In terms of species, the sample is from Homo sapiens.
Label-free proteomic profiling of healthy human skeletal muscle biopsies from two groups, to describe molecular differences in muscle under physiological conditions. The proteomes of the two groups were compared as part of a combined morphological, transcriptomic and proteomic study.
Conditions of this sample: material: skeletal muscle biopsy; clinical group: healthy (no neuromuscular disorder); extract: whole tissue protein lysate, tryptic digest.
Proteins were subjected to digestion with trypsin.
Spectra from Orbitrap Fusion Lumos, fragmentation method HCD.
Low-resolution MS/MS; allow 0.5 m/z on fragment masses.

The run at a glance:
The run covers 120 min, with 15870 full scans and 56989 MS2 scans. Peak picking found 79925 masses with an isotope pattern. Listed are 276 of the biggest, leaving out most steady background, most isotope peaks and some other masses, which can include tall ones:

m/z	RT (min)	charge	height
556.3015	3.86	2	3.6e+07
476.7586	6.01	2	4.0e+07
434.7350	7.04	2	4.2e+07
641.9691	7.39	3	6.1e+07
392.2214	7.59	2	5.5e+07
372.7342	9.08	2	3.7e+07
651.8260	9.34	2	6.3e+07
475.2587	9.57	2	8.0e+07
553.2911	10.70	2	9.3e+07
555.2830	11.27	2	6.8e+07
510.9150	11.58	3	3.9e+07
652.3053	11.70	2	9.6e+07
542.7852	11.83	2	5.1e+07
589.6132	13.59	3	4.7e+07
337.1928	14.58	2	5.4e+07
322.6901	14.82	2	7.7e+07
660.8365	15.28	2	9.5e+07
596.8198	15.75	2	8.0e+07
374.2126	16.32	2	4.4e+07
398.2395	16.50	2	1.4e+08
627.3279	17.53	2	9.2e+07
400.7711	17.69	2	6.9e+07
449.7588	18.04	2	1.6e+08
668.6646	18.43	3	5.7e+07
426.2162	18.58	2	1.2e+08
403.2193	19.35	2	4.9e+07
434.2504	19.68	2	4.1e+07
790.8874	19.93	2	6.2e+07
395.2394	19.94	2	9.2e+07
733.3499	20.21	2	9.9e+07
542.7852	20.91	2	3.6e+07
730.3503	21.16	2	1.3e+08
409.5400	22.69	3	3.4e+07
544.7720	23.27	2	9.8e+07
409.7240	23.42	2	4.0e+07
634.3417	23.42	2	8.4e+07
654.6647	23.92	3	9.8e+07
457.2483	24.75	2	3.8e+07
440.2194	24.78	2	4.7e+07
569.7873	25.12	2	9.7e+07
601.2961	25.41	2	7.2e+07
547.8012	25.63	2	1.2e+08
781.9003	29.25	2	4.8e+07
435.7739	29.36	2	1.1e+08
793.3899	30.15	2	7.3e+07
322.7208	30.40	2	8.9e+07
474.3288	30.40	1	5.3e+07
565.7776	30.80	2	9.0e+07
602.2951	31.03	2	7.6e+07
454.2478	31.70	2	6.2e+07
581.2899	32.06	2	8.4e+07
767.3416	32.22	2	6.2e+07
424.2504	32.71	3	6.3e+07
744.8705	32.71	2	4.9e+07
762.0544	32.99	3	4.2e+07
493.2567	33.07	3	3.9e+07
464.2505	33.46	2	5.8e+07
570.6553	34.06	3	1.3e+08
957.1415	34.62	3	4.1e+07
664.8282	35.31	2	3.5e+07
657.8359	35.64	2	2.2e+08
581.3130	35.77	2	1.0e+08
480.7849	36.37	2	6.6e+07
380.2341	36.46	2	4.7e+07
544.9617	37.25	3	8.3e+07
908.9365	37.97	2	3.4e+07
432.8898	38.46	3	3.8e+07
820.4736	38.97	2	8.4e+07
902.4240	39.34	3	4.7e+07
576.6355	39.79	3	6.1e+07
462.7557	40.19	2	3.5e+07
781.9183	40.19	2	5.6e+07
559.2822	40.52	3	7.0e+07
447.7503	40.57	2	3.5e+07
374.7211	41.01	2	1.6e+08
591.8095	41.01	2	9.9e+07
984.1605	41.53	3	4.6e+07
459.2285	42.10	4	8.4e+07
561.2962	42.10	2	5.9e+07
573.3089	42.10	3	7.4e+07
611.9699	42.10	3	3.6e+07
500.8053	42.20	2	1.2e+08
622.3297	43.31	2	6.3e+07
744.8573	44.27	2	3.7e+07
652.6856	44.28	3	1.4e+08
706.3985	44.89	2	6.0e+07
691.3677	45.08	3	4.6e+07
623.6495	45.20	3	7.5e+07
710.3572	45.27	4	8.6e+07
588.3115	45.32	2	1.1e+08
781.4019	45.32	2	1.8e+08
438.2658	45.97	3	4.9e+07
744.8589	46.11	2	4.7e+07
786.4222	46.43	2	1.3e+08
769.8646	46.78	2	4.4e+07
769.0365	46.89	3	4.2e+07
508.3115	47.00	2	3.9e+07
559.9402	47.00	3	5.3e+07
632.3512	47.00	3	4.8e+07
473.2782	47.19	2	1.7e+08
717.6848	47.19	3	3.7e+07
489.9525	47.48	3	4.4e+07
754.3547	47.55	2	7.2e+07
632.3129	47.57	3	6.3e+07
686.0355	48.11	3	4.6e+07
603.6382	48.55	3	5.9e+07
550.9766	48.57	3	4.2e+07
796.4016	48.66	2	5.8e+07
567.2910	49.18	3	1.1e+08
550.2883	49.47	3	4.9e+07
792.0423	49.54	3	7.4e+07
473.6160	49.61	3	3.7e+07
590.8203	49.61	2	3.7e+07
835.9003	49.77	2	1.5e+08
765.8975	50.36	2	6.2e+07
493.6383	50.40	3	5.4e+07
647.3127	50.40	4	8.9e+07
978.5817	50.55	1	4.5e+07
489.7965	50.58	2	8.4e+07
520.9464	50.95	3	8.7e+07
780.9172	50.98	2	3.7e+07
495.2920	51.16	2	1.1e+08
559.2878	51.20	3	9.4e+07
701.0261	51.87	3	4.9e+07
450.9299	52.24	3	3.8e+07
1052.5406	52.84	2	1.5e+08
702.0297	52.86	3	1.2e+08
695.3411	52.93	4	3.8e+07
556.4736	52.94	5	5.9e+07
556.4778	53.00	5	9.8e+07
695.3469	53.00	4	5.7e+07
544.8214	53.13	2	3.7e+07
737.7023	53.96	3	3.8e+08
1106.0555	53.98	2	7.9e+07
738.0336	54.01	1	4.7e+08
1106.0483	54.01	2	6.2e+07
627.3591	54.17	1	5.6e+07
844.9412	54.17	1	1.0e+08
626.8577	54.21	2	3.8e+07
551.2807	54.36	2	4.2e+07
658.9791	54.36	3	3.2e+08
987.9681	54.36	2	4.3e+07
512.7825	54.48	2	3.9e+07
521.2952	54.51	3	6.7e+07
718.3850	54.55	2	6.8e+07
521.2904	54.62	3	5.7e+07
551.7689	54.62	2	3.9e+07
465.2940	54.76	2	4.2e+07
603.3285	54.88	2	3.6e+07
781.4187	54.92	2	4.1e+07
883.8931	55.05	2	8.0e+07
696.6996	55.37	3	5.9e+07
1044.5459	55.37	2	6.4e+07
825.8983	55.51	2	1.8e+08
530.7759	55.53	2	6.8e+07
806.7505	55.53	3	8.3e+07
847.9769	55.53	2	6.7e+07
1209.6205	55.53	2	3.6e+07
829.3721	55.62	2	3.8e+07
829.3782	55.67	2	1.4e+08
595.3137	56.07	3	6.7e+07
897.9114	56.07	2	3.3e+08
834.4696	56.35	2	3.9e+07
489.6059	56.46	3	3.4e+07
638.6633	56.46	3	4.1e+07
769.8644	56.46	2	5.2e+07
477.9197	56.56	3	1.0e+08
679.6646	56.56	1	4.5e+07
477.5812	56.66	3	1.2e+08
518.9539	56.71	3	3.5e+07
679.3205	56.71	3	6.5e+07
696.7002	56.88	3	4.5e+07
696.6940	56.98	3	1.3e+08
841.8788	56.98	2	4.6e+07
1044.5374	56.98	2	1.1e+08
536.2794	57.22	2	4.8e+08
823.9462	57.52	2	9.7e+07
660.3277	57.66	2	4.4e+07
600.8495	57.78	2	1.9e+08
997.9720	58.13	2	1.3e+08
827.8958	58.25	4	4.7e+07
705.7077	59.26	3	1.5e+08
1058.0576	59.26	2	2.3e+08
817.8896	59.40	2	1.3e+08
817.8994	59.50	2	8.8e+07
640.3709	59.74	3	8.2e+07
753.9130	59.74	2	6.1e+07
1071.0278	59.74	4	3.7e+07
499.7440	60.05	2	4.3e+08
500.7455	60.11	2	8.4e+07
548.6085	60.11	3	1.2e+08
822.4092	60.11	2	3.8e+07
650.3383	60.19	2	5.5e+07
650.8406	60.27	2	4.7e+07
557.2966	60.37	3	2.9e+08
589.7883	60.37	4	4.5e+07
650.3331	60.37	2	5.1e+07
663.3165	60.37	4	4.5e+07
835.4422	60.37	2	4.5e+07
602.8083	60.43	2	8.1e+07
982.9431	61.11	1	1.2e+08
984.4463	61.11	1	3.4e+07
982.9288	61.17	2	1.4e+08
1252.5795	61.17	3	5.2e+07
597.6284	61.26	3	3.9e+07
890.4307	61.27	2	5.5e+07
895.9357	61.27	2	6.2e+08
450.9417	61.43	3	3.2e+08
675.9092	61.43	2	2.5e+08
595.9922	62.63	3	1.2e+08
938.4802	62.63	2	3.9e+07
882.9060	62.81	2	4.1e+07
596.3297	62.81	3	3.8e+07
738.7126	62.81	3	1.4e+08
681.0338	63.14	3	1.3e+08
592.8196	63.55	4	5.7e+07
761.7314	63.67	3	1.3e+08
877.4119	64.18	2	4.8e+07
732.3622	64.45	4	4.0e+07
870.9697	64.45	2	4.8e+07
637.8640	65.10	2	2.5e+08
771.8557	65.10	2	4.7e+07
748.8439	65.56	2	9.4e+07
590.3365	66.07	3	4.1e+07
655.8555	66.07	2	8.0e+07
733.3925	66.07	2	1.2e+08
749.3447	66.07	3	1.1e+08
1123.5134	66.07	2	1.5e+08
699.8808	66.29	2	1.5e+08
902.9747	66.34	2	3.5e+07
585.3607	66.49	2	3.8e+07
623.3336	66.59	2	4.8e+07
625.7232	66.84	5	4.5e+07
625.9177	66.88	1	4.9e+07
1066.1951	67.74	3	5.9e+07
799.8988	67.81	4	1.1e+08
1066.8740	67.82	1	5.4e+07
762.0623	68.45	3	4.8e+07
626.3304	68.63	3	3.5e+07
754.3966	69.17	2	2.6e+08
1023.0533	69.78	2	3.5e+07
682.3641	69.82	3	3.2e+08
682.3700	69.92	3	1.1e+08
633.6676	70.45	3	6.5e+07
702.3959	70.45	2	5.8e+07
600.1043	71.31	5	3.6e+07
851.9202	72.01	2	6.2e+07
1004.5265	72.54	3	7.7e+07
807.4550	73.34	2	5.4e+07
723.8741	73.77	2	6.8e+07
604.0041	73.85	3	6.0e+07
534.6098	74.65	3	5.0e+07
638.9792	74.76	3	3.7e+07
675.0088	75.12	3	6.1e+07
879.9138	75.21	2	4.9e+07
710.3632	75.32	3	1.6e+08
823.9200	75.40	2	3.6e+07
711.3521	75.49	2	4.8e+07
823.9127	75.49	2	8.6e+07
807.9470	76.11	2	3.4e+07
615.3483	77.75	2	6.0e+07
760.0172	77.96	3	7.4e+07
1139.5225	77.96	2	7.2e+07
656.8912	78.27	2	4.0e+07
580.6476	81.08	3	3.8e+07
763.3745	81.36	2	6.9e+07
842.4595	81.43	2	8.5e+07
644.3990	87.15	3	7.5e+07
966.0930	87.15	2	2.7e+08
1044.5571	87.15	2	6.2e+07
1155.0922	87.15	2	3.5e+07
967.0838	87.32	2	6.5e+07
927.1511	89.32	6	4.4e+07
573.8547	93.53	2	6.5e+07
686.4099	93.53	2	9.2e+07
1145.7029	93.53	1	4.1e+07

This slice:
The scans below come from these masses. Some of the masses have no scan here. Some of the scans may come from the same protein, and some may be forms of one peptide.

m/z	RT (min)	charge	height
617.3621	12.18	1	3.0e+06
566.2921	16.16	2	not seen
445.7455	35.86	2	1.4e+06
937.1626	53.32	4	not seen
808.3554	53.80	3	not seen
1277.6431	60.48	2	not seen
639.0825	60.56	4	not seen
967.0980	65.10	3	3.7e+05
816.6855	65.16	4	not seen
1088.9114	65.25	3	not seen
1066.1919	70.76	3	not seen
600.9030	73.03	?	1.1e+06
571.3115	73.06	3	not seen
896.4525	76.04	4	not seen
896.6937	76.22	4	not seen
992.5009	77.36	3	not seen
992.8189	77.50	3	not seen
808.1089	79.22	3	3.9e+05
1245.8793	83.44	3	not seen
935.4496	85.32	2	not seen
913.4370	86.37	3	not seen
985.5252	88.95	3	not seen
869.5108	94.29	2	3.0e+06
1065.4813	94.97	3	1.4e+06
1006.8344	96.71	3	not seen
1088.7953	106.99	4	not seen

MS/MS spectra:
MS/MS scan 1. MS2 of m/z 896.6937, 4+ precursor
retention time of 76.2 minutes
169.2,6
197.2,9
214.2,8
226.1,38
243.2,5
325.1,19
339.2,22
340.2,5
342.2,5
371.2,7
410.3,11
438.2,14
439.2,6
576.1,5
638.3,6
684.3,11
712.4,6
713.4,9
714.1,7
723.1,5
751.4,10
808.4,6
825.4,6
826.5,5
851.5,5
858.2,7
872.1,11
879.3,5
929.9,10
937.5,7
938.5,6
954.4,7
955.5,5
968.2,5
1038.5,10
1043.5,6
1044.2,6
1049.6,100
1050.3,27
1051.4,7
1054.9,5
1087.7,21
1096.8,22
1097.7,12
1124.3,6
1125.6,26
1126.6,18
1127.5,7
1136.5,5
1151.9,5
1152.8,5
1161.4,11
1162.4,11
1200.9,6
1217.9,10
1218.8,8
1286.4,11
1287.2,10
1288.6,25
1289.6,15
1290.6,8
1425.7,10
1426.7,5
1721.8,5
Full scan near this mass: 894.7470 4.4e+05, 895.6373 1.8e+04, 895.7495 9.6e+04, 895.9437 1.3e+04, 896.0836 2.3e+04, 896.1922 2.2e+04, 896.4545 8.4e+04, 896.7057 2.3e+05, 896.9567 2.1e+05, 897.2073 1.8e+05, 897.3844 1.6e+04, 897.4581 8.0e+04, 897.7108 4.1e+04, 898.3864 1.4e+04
Ions assigned:
226.1	y4++
638.3	y6 +TS
751.4	y7 +I
937.5	y9 +SV
1038.5	y10 +T
1125.6	y11 +S
1288.6	y12 +Y
1425.7	y13 +H
713.4	y13++
851.5	y15++ +LY
1096.8	y19++
1161.4	y20++ +E
1217.9	y21++ +I
1286.4	y22++ +H
1049.6	y28+++
197.2	b2 +VP
325.1	b3 +Q
438.2	b4 +I
1087.7	y19-H2O++
808.4	b8-H2O
169.2	a2
410.3	a4
439.2	b4 13C
1126.6	y11 13C
1289.6	y12 13C
1426.7	y13 13C
Putative peptide: VPQIPFGSSVHIEPYTELYHYSTSVITSSSTR isolated at M+1
Conf.: toss-up, 40%
Runners-up: none of these (toss-up, 60%)
Protein: Nidogen-1 (NID1, P14543), if the peptide is right

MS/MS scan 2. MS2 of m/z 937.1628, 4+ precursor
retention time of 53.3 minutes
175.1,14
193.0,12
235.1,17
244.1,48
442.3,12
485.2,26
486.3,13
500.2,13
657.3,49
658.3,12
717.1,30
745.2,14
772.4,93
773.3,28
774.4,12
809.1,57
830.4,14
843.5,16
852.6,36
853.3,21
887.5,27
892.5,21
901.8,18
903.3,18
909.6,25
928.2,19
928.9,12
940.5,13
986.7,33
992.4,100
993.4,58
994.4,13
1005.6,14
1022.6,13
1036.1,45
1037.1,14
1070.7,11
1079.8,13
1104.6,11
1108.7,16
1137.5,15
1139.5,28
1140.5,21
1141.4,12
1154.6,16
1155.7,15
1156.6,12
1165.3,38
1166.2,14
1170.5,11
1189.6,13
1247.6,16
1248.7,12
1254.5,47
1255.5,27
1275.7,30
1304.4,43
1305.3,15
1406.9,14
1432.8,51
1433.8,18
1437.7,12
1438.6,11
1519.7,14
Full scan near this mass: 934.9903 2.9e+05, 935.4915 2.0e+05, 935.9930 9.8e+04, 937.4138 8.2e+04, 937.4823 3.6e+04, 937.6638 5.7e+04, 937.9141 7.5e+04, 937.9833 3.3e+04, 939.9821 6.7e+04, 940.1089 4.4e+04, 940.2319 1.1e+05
Ions assigned: none made
Putative peptide: unassigned

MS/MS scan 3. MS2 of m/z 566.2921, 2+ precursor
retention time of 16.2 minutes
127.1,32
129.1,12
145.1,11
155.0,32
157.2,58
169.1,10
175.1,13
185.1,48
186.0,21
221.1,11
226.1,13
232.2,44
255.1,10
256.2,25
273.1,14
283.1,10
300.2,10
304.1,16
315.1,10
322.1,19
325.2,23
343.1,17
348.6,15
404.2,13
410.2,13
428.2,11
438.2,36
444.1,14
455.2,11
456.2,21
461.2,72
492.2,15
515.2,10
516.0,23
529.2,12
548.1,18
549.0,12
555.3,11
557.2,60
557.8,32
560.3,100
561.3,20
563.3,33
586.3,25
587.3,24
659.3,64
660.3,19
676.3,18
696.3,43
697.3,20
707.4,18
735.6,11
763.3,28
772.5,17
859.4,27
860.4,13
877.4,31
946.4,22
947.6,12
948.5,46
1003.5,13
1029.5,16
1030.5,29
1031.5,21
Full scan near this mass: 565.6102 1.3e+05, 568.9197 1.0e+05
Ions assigned:
175.1	y1 +R
232.2	y2 +G
404.2	y4 +GD
461.2	y5 +G
560.3	y6 +V
659.3	y7 +V
772.5	y8 +L
859.4	y9 +S
946.4	y10 +S
1003.5	y11 +G
186.0	b2 +QG
273.1	b3 +S
157.2	y1-H2O
169.1	b2-NH3
255.1	b3-H2O
256.2	b3-NH3
343.1	b4-NH3
455.2	b5-H2O
456.2	b5-NH3
555.3	b6-NH3
557.2	prec-H2O++
561.3	y6 13C
660.3	y7 13C
860.4	y9 13C
947.6	y10 13C
Putative peptide: QGSSLVVGGDGR
Conf.: near certain, 99%
Runners-up: none
Protein: a variant or close relative of Phosphoglucomutase-1 (PGM1, P36871)

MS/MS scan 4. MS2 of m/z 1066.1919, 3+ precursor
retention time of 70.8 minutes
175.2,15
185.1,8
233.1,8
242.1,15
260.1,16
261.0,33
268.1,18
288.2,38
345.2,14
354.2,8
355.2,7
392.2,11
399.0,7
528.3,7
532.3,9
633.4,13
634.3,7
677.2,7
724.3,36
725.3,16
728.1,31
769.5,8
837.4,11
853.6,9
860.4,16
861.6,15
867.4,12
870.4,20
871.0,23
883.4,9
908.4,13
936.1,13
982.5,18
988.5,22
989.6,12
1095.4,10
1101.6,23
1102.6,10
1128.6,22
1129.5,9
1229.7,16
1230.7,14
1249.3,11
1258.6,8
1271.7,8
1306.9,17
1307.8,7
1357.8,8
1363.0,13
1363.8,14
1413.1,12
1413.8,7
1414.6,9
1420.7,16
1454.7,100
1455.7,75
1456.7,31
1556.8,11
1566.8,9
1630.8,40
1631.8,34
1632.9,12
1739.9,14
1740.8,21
Ions assigned: none made
Putative peptide: none found

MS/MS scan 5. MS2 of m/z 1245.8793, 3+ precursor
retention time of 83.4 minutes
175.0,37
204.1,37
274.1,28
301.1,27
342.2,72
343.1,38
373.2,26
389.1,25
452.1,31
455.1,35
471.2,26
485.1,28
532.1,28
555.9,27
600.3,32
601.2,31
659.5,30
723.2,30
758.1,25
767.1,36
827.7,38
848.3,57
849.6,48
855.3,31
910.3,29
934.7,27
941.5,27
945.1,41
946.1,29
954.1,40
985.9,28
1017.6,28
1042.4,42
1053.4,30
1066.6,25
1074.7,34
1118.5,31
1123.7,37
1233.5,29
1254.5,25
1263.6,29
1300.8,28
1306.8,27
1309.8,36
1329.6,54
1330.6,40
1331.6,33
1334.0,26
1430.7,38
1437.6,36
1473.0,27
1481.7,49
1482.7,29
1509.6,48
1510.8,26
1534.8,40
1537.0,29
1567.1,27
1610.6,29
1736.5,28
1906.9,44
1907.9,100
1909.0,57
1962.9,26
Ions assigned: none made
Putative peptide: unknown

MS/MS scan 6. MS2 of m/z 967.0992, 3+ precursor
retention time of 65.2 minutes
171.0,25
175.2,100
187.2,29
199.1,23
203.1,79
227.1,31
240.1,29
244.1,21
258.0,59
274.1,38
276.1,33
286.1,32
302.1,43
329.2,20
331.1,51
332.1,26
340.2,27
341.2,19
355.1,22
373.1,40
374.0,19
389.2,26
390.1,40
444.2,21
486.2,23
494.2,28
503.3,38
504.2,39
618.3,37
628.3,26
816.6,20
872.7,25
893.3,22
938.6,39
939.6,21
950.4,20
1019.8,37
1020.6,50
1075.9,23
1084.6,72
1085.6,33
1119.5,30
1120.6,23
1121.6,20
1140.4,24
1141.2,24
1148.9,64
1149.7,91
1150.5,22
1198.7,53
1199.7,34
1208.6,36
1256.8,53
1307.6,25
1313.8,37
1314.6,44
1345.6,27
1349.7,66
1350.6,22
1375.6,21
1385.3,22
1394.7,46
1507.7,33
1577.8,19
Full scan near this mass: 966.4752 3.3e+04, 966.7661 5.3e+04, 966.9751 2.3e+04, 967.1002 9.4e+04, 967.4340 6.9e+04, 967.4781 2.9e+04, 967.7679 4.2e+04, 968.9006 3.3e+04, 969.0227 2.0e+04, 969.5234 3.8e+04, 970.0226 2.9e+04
Ions assigned:
276.1	y2 +EK
390.1	y3 +N
503.3	y4 +L
618.3	y5 +D
893.3	y7 +FQ
1119.5	y9 +PE
1345.6	y11 +PE
872.7	y14++ +IER
1019.8	y16++ +YM
1148.9	y18++ +EE
203.1	b2 +MA
274.1	b3 +A
389.2	b4 +D
504.2	b5 +D
1198.7	b20++
486.2	b5-H2O
175.2	a2
1375.6	y23-NH3++ or y23-H2O++
1120.6	y9 13C
Putative peptide: MAADDVEEYMIERPEPEFQDLNEK isolated at M+1
Conf.: toss-up, 50%
Runners-up: MAADDVEEYMIERPEPEFQ[Deamidated]DLNEK (long shot, 20%); none of these (long shot, 30%)
Protein: Programmed cell death protein 10 (PDCD10, Q9BUL8), if the peptide is right

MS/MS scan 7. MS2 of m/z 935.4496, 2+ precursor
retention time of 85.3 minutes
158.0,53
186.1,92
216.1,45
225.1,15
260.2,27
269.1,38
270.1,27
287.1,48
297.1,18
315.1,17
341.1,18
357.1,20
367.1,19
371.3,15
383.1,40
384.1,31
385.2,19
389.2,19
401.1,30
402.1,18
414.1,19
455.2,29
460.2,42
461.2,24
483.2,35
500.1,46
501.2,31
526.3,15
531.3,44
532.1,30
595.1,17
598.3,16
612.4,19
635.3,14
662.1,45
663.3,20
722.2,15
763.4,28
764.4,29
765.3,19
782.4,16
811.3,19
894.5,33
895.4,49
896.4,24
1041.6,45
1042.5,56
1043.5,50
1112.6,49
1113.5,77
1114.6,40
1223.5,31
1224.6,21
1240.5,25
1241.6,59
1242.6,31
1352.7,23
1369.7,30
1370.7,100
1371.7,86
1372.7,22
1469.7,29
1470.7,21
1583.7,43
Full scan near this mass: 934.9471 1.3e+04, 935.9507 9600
Ions assigned: none made
Putative peptide: no confident match

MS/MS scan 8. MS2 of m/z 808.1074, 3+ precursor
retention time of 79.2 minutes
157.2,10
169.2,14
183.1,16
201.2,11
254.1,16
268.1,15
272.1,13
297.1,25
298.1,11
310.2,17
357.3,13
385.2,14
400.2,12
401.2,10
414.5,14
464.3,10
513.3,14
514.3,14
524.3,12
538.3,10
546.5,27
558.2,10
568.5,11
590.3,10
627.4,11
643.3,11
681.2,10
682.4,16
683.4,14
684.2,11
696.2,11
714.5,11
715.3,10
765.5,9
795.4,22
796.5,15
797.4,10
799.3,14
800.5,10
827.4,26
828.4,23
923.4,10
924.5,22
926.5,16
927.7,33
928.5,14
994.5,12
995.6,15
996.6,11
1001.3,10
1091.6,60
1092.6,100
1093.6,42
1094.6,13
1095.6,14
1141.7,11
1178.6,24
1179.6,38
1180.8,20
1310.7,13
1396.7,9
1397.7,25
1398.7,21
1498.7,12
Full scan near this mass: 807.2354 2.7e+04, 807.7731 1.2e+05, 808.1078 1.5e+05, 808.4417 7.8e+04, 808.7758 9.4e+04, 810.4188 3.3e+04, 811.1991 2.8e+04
Ions assigned:
310.2	y2 +YK
524.3	y4 +TI
682.4	y6 +GT
795.4	y7 +L
923.4	y8 +Q
994.5	y9 +A
1091.6	y10 +P
1178.6	y11 +S
1396.7	y13 +SM
201.2	b2 +IS
272.1	b3 +A
385.2	b4 +L
513.3	b5 +Q
827.4	b9
926.5	b10 +V
714.5	b15++
1498.7	b16 +A
183.1	b2-H2O
254.1	b3-H2O
1095.6	b12-NH3
643.3	a7
796.5	y7 13C
Putative peptide: ISALQSAGVVVSMSPAQLGTTIYK isolated at M+1
Conf.: likely, 70%
Runners-up: ISALQSAGVVVSMSPAQ[Deamidated]LGTTIYK (long shot, 15%); none of these (long shot, 15%)
Protein: Succinate--CoA ligase [ADP/GDP-forming] subunit alpha, mitochondrial (SUCLG1, P53597)

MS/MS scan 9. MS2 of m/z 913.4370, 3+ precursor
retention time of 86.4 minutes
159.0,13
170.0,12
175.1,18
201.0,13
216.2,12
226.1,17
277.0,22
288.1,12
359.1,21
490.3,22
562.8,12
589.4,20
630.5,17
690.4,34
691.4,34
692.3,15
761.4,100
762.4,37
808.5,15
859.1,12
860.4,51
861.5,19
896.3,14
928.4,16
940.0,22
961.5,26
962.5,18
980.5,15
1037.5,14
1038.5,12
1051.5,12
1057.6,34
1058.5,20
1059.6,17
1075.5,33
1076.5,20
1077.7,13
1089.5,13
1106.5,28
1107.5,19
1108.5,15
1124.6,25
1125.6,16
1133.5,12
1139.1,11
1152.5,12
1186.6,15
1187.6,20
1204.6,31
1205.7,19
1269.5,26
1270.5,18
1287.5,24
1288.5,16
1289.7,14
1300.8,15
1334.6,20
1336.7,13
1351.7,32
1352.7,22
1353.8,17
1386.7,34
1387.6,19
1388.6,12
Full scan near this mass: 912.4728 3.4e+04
Ions assigned:
175.1	y1 +R
288.1	y2 +L
359.1	y3 +A
490.3	y4 +M
589.4	y5 +V
690.4	y6 +T
761.4	y7 +A
860.4	y8 +V
961.5	y9 +T
1075.5	y10 +N
1204.6	y11 +E
1351.7	y12 +F
859.1	y23+++
691.4	b5
1037.5	b9
562.8	b10++ +S
1287.5	b11 +Y
1386.7	b12 +V
1057.6	y10-H2O
1186.6	y11-H2O
1187.6	y11-NH3
1106.5	b10-H2O
1269.5	b11-H2O
1124.6	b10 or b20++
692.3	b5 13C
762.4	y7 13C
861.5	y8 13C
962.5	y9 13C
1058.5	y10-H2O 13C
1076.5	y10 13C
1205.7	y11 13C
1288.5	b11 13C
1352.7	y12 13C
1387.6	b12 13C
Putative peptide: YNYHLDSSGSYVFENTVATVMALR isolated at M+1
Conf.: very likely, 85%
Runners-up: none of these (long shot, 15%)
Protein: Alanine--tRNA ligase, cytoplasmic (AARS1, P49588)

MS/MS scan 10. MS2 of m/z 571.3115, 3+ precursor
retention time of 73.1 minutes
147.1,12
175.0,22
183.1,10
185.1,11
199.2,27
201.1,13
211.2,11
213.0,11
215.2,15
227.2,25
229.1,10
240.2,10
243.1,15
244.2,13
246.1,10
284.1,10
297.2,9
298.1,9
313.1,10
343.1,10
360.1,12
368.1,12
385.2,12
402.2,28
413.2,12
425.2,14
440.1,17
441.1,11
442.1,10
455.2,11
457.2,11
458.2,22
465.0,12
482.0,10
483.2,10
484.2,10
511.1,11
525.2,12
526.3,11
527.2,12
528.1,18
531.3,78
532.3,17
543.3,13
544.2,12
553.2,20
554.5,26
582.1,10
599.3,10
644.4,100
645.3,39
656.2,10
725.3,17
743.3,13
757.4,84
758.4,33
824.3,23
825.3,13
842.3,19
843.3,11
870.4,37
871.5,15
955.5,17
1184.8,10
Ions assigned:
402.2	y3 +NLR
531.3	y4 +E
644.4	y5 +L
757.4	y6 +L
870.4	y7 +I
1184.8	y11
246.1	b3 +ACA
360.1	b4 +N
457.2	b5 +P
528.1	b6 +A
599.3	b7 +A
656.2	b8 +G
743.3	b9 +S
842.3	b10 +V
955.5	b11 +I
385.2	y3-NH3
343.1	b4-NH3
440.1	b5-NH3
824.3	b10-H2O
147.1	a2
175.0	y1 or b2
532.3	y4 13C
645.3	y5 13C
758.4	y6 13C
825.3	b10-H2O 13C
843.3	b10 13C
871.5	y7 13C
Putative peptide: ACANPAAGSVILLENLR
Conf.: near certain, 99%
Runners-up: none
Protein: Phosphoglycerate kinase 1 (PGK1, P00558)

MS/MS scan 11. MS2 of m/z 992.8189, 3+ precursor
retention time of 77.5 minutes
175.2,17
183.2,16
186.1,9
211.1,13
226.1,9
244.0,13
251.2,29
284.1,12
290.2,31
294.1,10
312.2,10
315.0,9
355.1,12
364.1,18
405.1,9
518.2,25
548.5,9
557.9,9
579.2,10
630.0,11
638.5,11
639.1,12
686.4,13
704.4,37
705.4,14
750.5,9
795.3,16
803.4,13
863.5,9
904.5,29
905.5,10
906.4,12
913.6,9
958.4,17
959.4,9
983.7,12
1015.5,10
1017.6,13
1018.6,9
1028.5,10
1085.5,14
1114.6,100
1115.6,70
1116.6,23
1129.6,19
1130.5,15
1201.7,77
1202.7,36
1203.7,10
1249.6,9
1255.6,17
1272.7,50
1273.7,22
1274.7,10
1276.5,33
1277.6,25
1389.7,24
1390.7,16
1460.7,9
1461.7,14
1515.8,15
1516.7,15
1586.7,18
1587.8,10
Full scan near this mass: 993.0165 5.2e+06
Ions assigned:
175.2	y1 +R
290.2	y2 +D
405.1	y3 +D
518.2	y4 +I
704.4	y6 +SV
803.4	y7 +V
904.5	y8 +T
1017.6	y9 +L
1114.6	y10 +P
557.9	y10++
1201.7	y11 +S
1272.7	y12 +A
1515.8	y14 +NE
1586.7	y15 +A
251.2	b2 +LH
364.1	b3 +L
579.2	b5 +QS
795.3	b7 +TD
958.4	b8 +Y
1015.5	b9 +G
1461.7	b13
686.4	y6-H2O
1249.6	a11
705.4	y6 13C
905.5	y8 13C
959.4	b8 13C
1018.6	y9 13C
1115.6	y10 13C
1202.7	y11 13C
1273.7	y12 13C
1516.7	y14 13C
1587.8	y15 13C
Putative peptide: LHLQSTDYGN[Deamidated]FLANEASPLTVSVIDDR
Conf.: toss-up, 60%
Runners-up: LHLQSTDYGNFLAN[Deamidated]EASPLTVSVIDDR (long shot, 15%); LHLQSTDYGNFLANEASPLTVSVIDDR isolated at M+1 (long shot, 5%); none of these (long shot, 20%)
Protein: V-type proton ATPase subunit d 1 (ATP6V0D1, P61421)

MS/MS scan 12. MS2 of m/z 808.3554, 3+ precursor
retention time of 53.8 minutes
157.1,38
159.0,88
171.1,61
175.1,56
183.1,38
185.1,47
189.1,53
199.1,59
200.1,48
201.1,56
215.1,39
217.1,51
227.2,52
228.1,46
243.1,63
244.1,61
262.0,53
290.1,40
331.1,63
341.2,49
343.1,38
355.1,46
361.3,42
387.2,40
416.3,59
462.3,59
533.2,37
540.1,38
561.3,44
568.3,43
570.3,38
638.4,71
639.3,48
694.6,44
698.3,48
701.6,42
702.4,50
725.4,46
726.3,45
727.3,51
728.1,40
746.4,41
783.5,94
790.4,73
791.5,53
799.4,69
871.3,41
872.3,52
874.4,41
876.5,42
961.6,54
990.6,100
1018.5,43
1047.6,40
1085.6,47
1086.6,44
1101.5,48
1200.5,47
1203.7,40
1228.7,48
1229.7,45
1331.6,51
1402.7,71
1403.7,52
Ions assigned:
175.1	y1 +R
361.3	y2 +W
462.3	y3 +T
561.3	y4 +V
698.3	y5 +H
1085.6	y9
1200.5	y10 +D
1331.6	y11 +M
1402.7	y12 +A
783.5	y13++ +Y
876.5	y14++ +W
990.6	y17++ +GGN
217.1	b2 +SE
331.1	b4 +GG
157.1	y1-H2O
199.1	b2-H2O
189.1	a2
159.0	immonium W
1403.7	y12 13C
Putative peptide: SEGGLGGNWYAMDNSGEHVTWR
Conf.: near certain, 99%
Runners-up: none
Protein: Cation-independent mannose-6-phosphate receptor (IGF2R, P11717)

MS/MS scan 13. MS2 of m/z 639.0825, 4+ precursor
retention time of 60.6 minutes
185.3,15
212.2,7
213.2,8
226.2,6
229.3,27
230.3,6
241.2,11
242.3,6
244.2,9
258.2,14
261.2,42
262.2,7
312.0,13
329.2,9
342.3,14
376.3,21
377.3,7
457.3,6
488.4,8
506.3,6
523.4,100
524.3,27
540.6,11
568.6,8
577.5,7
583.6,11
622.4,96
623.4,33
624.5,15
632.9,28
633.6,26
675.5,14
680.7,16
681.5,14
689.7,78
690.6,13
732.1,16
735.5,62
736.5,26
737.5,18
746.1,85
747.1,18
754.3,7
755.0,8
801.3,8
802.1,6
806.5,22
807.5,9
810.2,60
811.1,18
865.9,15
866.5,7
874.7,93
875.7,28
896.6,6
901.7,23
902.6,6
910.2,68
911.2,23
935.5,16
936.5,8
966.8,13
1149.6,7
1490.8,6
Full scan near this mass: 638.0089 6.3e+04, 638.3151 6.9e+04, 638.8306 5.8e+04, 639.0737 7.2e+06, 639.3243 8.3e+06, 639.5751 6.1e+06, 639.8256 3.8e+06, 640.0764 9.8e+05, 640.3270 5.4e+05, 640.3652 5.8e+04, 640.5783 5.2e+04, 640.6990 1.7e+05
Ions assigned:
261.2	y2 +NK
376.3	y3 +D
523.4	y4 +F
622.4	y5 +V
312.0	y5++
735.5	y6 +L
806.5	y7 +A
935.5	y8 +E
229.3	b2 +NN
342.3	b3 +I
457.3	b4 +D
632.9	b11++
689.7	b12++ +L
1490.8	b13 +I
746.1	b13++
810.2	b14++ +Q
540.6	b14+++
874.7	b15++ +E
583.6	b15+++
910.2	b16++ +A
966.8	b17++ +L
244.2	y2-NH3
506.3	y4-NH3
212.2	b2-NH3
680.7	b12-H2O++
377.3	y3 13C
524.3	y4 13C
623.4	y5 13C
736.5	y6 13C
807.5	y7 13C
936.5	y8 13C
Putative peptide: NNIDKLEGDHQLIQEALVFDNK
Conf.: near certain, 99%
Runners-up: none
Protein: Alpha-actinin-2 (ACTN2, P35609)

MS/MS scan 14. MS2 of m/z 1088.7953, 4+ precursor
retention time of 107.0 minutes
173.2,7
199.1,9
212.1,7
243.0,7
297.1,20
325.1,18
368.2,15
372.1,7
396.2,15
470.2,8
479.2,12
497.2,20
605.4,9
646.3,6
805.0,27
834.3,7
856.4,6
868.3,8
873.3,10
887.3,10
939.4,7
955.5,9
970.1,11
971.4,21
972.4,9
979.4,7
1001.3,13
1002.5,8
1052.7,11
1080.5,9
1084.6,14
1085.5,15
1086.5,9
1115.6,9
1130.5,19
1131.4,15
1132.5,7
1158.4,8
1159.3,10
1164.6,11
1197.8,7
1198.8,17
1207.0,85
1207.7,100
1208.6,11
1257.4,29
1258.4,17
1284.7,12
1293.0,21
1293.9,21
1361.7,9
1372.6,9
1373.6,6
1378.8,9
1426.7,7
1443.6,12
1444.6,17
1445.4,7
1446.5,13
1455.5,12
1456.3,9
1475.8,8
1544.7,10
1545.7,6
Ions assigned:
605.4	y5
834.3	y7 +ND
971.4	y8 +H
1084.6	y9 +L
1544.7	y13
1158.4	y20++
1207.0	y21++ +P
805.0	y21+++
1257.4	y22++ +T
1293.0	y23++ +A
470.2	b4
873.3	b7 +C[Carbamidomethyl]EN
1001.3	b8 +Q
1130.5	b9 +E
1372.6	b11 +LE
1443.6	b12 +A
1198.8	b22++
1426.7	b12-NH3
199.1	a2
972.4	y8 13C
1002.5	b8 13C
1131.4	b9 13C
1373.6	b11 13C
1545.7	y13 13C
Putative peptide: LLDQC[Carbamidomethyl]ENQELEAPGGIATPPVYGQLLALYLLHNDMNNAR isolated at M+1
Conf.: toss-up, 50%
Runners-up: LLDQC[Carbamidomethyl]ENQELEAPGGIATPPVYGQLLALYLLHN[Deamidated]DMNNAR (long shot, 10%); LLDQC[Carbamidomethyl]ENQELEAPGGIATPPVYGQ[Deamidated]LLALYLLHNDMNNAR (long shot, 10%); none of these (long shot, 30%)
Protein: COP9 signalosome complex subunit 8 (COPS8, Q99627), if the peptide is right

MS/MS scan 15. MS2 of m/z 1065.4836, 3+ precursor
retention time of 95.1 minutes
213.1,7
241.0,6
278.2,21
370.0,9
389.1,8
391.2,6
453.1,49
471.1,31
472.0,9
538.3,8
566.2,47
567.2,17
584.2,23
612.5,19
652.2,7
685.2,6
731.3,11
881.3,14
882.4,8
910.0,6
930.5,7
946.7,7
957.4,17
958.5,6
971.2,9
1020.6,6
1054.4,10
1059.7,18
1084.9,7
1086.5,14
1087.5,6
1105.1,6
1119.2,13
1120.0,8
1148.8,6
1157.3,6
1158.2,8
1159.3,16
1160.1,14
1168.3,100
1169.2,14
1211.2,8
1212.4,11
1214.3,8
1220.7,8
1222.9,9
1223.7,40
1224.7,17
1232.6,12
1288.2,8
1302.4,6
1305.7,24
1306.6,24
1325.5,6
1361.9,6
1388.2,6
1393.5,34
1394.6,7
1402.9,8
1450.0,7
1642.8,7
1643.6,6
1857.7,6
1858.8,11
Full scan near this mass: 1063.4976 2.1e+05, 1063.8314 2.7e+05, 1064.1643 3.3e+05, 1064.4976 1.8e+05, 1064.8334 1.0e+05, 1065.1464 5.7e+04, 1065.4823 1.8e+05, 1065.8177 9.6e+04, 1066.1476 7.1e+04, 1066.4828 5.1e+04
Ions assigned: none made
Putative peptide: not identified

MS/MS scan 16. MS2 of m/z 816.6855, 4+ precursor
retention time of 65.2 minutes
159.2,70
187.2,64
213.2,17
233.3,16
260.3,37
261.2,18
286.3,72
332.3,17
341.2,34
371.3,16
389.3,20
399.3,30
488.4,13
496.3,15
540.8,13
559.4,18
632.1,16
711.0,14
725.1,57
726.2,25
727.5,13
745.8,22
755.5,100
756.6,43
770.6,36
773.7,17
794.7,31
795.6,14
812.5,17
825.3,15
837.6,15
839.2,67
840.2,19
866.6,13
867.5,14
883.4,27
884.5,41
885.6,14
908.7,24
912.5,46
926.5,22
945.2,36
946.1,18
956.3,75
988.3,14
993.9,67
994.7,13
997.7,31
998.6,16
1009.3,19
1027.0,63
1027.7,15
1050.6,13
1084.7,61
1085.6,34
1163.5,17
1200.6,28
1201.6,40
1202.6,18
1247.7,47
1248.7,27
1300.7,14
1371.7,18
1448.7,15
Ions assigned:
260.3	y2 +LK
389.3	y3 +E
488.4	y4 +V
559.4	y5 +A
755.5	y7 +PV
884.5	y8 +E
997.7	y9 +L
1084.7	y10 +S
1247.7	y11 +Y
908.7	y16++
883.4	y24+++
912.5	y25+++ +S
956.3	y26+++ +M
993.9	y27+++ +L
1027.0	y28+++ +V
187.2	b2 +SV
286.3	b3 +V
399.3	b4 +L
867.5	b8
540.8	b10++ +GR
1448.7	b14
725.1	b14++
773.7	b15++ +P
839.2	b16++ +M
945.2	b18++ +PD
1009.3	b19++ +K
727.5	b20+++ +Y
926.5	b26+++
866.6	y8-H2O
159.2	a2
371.3	y3-H2O or a4
837.6	y23+++ or b23+++
812.5	prec-H2O++++
756.6	y7 13C
885.6	y8 13C
998.6	y9 13C
1085.6	y10 13C
1248.7	y11 13C
Putative peptide: SVVLMSHLGRPDGVPMPDKYSLEPVAVELK
Conf.: near certain, 99%
Runners-up: none
Protein: Phosphoglycerate kinase 1 (PGK1, P00558)

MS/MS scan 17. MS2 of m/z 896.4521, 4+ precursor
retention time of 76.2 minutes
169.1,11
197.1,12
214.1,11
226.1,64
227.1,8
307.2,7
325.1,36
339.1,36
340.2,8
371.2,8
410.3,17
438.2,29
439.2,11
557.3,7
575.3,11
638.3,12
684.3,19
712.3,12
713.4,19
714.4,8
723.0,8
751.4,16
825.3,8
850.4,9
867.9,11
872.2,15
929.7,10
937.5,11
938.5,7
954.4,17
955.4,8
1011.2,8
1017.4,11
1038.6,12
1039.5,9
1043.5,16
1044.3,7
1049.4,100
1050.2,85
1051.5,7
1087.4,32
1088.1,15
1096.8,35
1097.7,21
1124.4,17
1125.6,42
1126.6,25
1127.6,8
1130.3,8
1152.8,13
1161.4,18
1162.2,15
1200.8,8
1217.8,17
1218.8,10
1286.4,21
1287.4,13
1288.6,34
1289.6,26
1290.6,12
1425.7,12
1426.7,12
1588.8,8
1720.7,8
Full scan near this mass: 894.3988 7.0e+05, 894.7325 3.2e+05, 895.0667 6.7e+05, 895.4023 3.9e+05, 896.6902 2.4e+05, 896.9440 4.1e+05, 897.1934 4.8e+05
Ions assigned:
638.3	y6
751.4	y7 +I
850.4	y8 +V
937.5	y9 +S
1038.6	y10 +T
1125.6	y11 +S
1288.6	y12 +Y
1425.7	y13 +H
713.4	y13++
1588.8	y14 +Y
1096.8	y19++
1161.4	y20++ +E
1217.8	y21++ +I
1286.4	y22++ +H
1049.4	y28+++
197.1	b2 +VP
325.1	b3 +Q
438.2	b4 +I
575.3	b11++
307.2	b3-H2O
867.9	b16-H2O++
169.1	a2
410.3	a4
439.2	b4 13C
938.5	y9 13C
1039.5	y10 13C
1126.6	y11 13C
1289.6	y12 13C
1426.7	y13 13C
Putative peptide: VPQIPFGSSVHIEPYTELYHYSTSVITSSSTR
Conf.: near certain, 99%
Runners-up: none
Protein: Nidogen-1 (NID1, P14543)

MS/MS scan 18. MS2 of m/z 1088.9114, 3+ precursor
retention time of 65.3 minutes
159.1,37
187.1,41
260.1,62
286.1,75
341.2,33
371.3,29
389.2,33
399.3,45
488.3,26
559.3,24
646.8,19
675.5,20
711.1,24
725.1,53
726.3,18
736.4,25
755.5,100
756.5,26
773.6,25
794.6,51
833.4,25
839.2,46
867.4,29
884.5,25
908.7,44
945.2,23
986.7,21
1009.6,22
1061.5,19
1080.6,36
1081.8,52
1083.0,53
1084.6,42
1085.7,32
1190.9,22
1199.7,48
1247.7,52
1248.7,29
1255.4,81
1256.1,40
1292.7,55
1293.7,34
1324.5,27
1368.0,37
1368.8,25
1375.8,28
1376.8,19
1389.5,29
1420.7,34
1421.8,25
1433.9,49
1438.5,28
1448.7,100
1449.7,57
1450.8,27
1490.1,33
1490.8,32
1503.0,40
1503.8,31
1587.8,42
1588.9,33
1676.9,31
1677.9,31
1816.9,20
Ions assigned: none made
Putative peptide: unassigned

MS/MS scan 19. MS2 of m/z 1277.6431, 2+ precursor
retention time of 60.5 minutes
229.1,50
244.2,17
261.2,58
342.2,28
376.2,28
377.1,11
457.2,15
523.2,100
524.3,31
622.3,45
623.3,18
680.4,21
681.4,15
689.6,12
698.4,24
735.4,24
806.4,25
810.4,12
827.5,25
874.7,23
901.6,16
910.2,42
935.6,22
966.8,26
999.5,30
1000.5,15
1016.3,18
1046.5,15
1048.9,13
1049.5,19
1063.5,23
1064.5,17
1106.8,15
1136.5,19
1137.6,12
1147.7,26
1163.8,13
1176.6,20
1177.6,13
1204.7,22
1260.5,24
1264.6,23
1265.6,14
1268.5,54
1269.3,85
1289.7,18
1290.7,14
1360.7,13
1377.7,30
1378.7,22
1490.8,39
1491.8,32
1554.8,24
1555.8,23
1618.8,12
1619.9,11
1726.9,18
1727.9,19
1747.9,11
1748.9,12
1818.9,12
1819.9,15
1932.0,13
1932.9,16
Compared with scan 13, the neutral mass is about 0.97 Da heavier. Shared peaks include that scan's b4, y2, y3, y4, y5, y6, y7 and y8.
Ions assigned:
261.2	y2 +NK
376.2	y3 +D
523.2	y4 +F
622.3	y5 +V
735.4	y6 +L
806.4	y7 +A
935.6	y8 +E
1063.5	y9 +Q
1176.6	y10 +I
1289.7	y11 +L
1555.8	y13 +HQ[Deamidated]
1727.9	y15 +GD
1049.5	y18++ +KLE
1163.8	y20++ +ID
229.1	b2 +NN
342.2	b3 +I
457.2	b4 +D
698.4	b6 +KL
827.5	b7 +E
999.5	b9 +GD
1136.5	b10 +H
1265.6	b11 +Q[Deamidated]
1378.7	b12 +L
1619.9	b14 +IQ
1748.9	b15 +E
1819.9	b16 +A
1147.7	b20++
1204.7	b21++ +N
244.2	y2-NH3
1046.5	y9-NH3
680.4	b6-H2O
810.4	b7-NH3
1360.7	b12-H2O
1268.5	prec-H2O++
524.3	y4 13C
623.3	y5 13C
1000.5	b9 13C
1064.5	y9 13C
1137.6	b10 13C
1177.6	y10 13C
1290.7	y11 13C
Putative peptide: NNIDKLEGDHQ[Deamidated]LIQEALVFDNK
Conf.: likely, 70%
Runners-up: NNIDKLEGDHQLIQ[Deamidated]EALVFDNK (long shot, 25%)
Protein: Alpha-actinin-2 (ACTN2, P35609)

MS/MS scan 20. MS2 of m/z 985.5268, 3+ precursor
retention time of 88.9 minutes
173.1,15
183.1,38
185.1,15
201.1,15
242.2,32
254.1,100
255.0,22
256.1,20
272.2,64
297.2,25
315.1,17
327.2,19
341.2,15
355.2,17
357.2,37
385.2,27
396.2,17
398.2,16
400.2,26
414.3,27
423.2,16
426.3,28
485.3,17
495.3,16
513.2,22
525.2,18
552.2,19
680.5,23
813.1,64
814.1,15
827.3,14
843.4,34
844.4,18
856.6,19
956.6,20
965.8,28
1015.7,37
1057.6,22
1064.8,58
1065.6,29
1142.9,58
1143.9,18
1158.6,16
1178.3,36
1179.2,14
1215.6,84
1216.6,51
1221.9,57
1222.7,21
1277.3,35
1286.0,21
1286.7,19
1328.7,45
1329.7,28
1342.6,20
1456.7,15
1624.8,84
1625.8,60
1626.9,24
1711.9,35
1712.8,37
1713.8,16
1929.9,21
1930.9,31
Ions assigned:
423.2	y3 +FEK
552.2	y4 +E
680.5	y5 +K
843.4	y6 +Y
956.6	y7 +I
1057.6	y8 +T
1158.6	y9 +T
1215.6	y10 +G
1328.7	y11 +L
1456.7	y12 +Q
1624.8	y14 +PA
813.1	y14++
1711.9	y15 +S
856.6	y15++
1929.9	y17 +SM
965.8	y17++
1064.8	y19++ +VV
1142.9	y21++ +GV
1178.3	y22++ +A
1221.9	y23++ +S
1286.0	y24++ +Q
1342.6	y25++ +L
201.1	b2 +IS
272.2	b3 +A
385.2	b4 +L
513.2	b5 +Q
827.3	b9
414.3	b9++
183.1	b2-H2O
254.1	b3-H2O
495.3	b5-H2O
173.1	a2
357.2	a4
485.3	a5
844.4	y6 13C
1216.6	y10 13C
1329.7	y11 13C
1625.8	y14 13C
1712.8	y15 13C
1930.9	y17 13C
Putative peptide: ISALQSAGVVVSMSPAQLGTTIYKEFEK
Conf.: near certain, 99%
Runners-up: none
Protein: Succinate--CoA ligase [ADP/GDP-forming] subunit alpha, mitochondrial (SUCLG1, P53597)

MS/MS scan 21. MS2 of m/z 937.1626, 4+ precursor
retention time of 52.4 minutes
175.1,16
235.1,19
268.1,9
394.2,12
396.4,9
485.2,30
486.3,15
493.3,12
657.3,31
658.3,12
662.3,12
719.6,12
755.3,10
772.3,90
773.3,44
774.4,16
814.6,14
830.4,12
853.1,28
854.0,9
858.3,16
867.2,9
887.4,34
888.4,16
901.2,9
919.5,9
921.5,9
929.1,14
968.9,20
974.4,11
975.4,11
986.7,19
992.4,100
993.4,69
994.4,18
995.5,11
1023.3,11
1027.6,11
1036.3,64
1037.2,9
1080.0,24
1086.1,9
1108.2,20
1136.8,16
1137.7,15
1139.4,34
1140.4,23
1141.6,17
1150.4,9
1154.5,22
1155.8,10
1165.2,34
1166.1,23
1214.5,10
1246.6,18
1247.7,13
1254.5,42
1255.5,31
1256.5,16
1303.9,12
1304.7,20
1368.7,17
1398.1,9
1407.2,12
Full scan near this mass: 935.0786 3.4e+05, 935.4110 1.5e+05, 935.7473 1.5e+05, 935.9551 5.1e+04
Ions assigned: none made
Putative peptide: unassigned

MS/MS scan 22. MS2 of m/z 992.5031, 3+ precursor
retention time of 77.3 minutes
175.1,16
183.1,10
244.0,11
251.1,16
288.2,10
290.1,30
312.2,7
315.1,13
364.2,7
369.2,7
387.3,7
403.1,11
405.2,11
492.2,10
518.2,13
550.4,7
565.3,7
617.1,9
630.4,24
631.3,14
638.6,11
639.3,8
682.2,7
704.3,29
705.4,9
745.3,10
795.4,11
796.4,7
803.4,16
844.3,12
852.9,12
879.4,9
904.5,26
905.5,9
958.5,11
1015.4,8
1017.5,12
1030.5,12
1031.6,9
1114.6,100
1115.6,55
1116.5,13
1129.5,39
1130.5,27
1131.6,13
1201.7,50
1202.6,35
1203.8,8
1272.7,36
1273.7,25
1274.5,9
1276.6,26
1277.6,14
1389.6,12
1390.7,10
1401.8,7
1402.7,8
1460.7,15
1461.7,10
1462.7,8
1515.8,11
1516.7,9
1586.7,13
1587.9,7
Ions assigned:
175.1	y1 +R
290.1	y2 +D
405.2	y3 +D
518.2	y4 +I
704.3	y6 +SV
803.4	y7 +V
904.5	y8 +T
1017.5	y9 +L
1114.6	y10 +P
1201.7	y11 +S
1272.7	y12 +A
1401.8	y13 +E
1515.8	y14 +N
1586.7	y15 +A
251.1	b2 +LH
364.2	b3 +L
492.2	b4 +Q
795.4	b7 +STD
958.5	b8 +Y
1015.4	b9 +G
1129.5	b10 +N
565.3	b10++
1276.6	b11 +F
1389.6	b12 +L
1460.7	b13 +A
387.3	y3-H2O
705.4	y6 13C
796.4	b7 13C
905.5	y8 13C
1115.6	y10 13C
1130.5	b10 13C
1202.6	y11 13C
1273.7	y12 13C
1277.6	b11 13C
1390.7	b12 13C
1461.7	b13 13C
1516.7	y14 13C
1587.9	y15 13C
Putative peptide: LHLQSTDYGNFLANEASPLTVSVIDDR
Conf.: very likely, 90%
Runners-up: none
Protein: V-type proton ATPase subunit d 1 (ATP6V0D1, P61421)

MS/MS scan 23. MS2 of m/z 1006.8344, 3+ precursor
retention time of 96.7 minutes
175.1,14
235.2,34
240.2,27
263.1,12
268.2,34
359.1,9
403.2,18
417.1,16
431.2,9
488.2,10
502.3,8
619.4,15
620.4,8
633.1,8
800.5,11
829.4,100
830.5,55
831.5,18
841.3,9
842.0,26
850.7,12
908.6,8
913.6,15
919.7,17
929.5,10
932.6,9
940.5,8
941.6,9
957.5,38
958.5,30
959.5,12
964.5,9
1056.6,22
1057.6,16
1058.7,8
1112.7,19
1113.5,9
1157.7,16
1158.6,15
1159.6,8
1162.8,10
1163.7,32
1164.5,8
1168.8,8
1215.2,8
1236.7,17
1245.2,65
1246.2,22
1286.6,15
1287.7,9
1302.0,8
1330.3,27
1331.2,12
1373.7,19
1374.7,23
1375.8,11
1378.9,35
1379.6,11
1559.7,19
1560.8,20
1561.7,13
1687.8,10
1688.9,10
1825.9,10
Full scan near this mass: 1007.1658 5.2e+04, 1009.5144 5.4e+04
Ions assigned:
175.1	y1 +R
359.1	y3 +AL
488.2	y4 +E
619.4	y5 +M
829.4	y7 +PI
958.5	y8 +Q[Deamidated]
1057.6	y9 +V
1158.6	y10 +T
1287.7	y11 +E
1374.7	y12 +S
1560.8	y13 +W
1825.9	y15 +HQ
913.6	y15++
633.1	y16+++ +A
1163.7	y20++
1245.2	y21++ +Y
1302.0	y22++ +I
1330.3	y23++ +G
1378.9	y24++ +P
919.7	y24+++
263.1	b2 +DF
417.1	b4 +PG
235.2	a2
502.3	a5
620.4	y5 13C
830.5	y7 13C
959.5	y8 13C
1058.7	y9 13C
1159.6	y10 13C
1375.8	y12 13C
1561.7	y13 13C
Putative peptide: DFPGIYTTINAHQWSETVQ[Deamidated]PIMEALR
Conf.: toss-up, 55%
Runners-up: DFPGIYTTINAHQ[Deamidated]WSETVQPIMEALR (long shot, 25%); DFPGIYTTIN[Deamidated]AHQWSETVQPIMEALR (long shot, 10%)
Protein: COP9 signalosome complex subunit 8 (COPS8, Q99627)

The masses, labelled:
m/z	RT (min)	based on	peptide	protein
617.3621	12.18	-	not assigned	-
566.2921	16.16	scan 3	QGSSLVVGGDGR	a variant or close relative of PGM1
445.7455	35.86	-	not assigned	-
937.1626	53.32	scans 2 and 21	not assigned	-
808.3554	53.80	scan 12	SEGGLGGNWYAMDNSGEHVTWR	IGF2R
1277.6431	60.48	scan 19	NNIDKLEGDHQ[Deamidated]LIQEALVFDNK (site uncertain)	ACTN2
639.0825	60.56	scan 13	NNIDKLEGDHQLIQEALVFDNK	ACTN2
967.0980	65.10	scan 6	MAADDVEEYMIERPEPEFQDLNEK isolated at M+1 (uncertain)	PDCD10, if the peptide is right
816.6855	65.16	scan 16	SVVLMSHLGRPDGVPMPDKYSLEPVAVELK	PGK1
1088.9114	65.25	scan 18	not assigned	-
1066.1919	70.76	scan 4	not assigned	-
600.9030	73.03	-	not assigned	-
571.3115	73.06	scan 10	ACANPAAGSVILLENLR	PGK1
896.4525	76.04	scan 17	VPQIPFGSSVHIEPYTELYHYSTSVITSSSTR	NID1
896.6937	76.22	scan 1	VPQIPFGSSVHIEPYTELYHYSTSVITSSSTR isolated at M+1 (only a guess)	NID1, if the peptide is right
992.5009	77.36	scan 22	LHLQSTDYGNFLANEASPLTVSVIDDR	ATP6V0D1
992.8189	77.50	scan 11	LHLQSTDYGN[Deamidated]FLANEASPLTVSVIDDR (modification uncertain)	ATP6V0D1
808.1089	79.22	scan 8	ISALQSAGVVVSMSPAQLGTTIYK isolated at M+1 (uncertain)	SUCLG1
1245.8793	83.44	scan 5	not assigned	-
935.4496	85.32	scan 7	not assigned	-
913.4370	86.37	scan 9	YNYHLDSSGSYVFENTVATVMALR isolated at M+1	AARS1
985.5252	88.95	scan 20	ISALQSAGVVVSMSPAQLGTTIYKEFEK	SUCLG1
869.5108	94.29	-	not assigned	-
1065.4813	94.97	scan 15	not assigned	-
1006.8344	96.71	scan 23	DFPGIYTTINAHQWSETVQ[Deamidated]PIMEALR (site uncertain)	COPS8
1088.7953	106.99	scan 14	LLDQC[Carbamidomethyl]ENQELEAPGGIATPPVYGQLLALYLLHNDMNNAR isolated at M+1 (only a guess)	COPS8, if the peptide is right

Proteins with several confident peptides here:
- Scans 8 and 20: 2 peptides of Succinate--CoA ligase [ADP/GDP-forming] subunit alpha, mitochondrial (SUCLG1, P53597). These scans cover residues 315-342 of its 346 residues.
- Scans 10 and 16: 2 peptides of Phosphoglycerate kinase 1 (PGK1, P00558). These scans cover residues 57-86 and 107-123 of its 417 residues.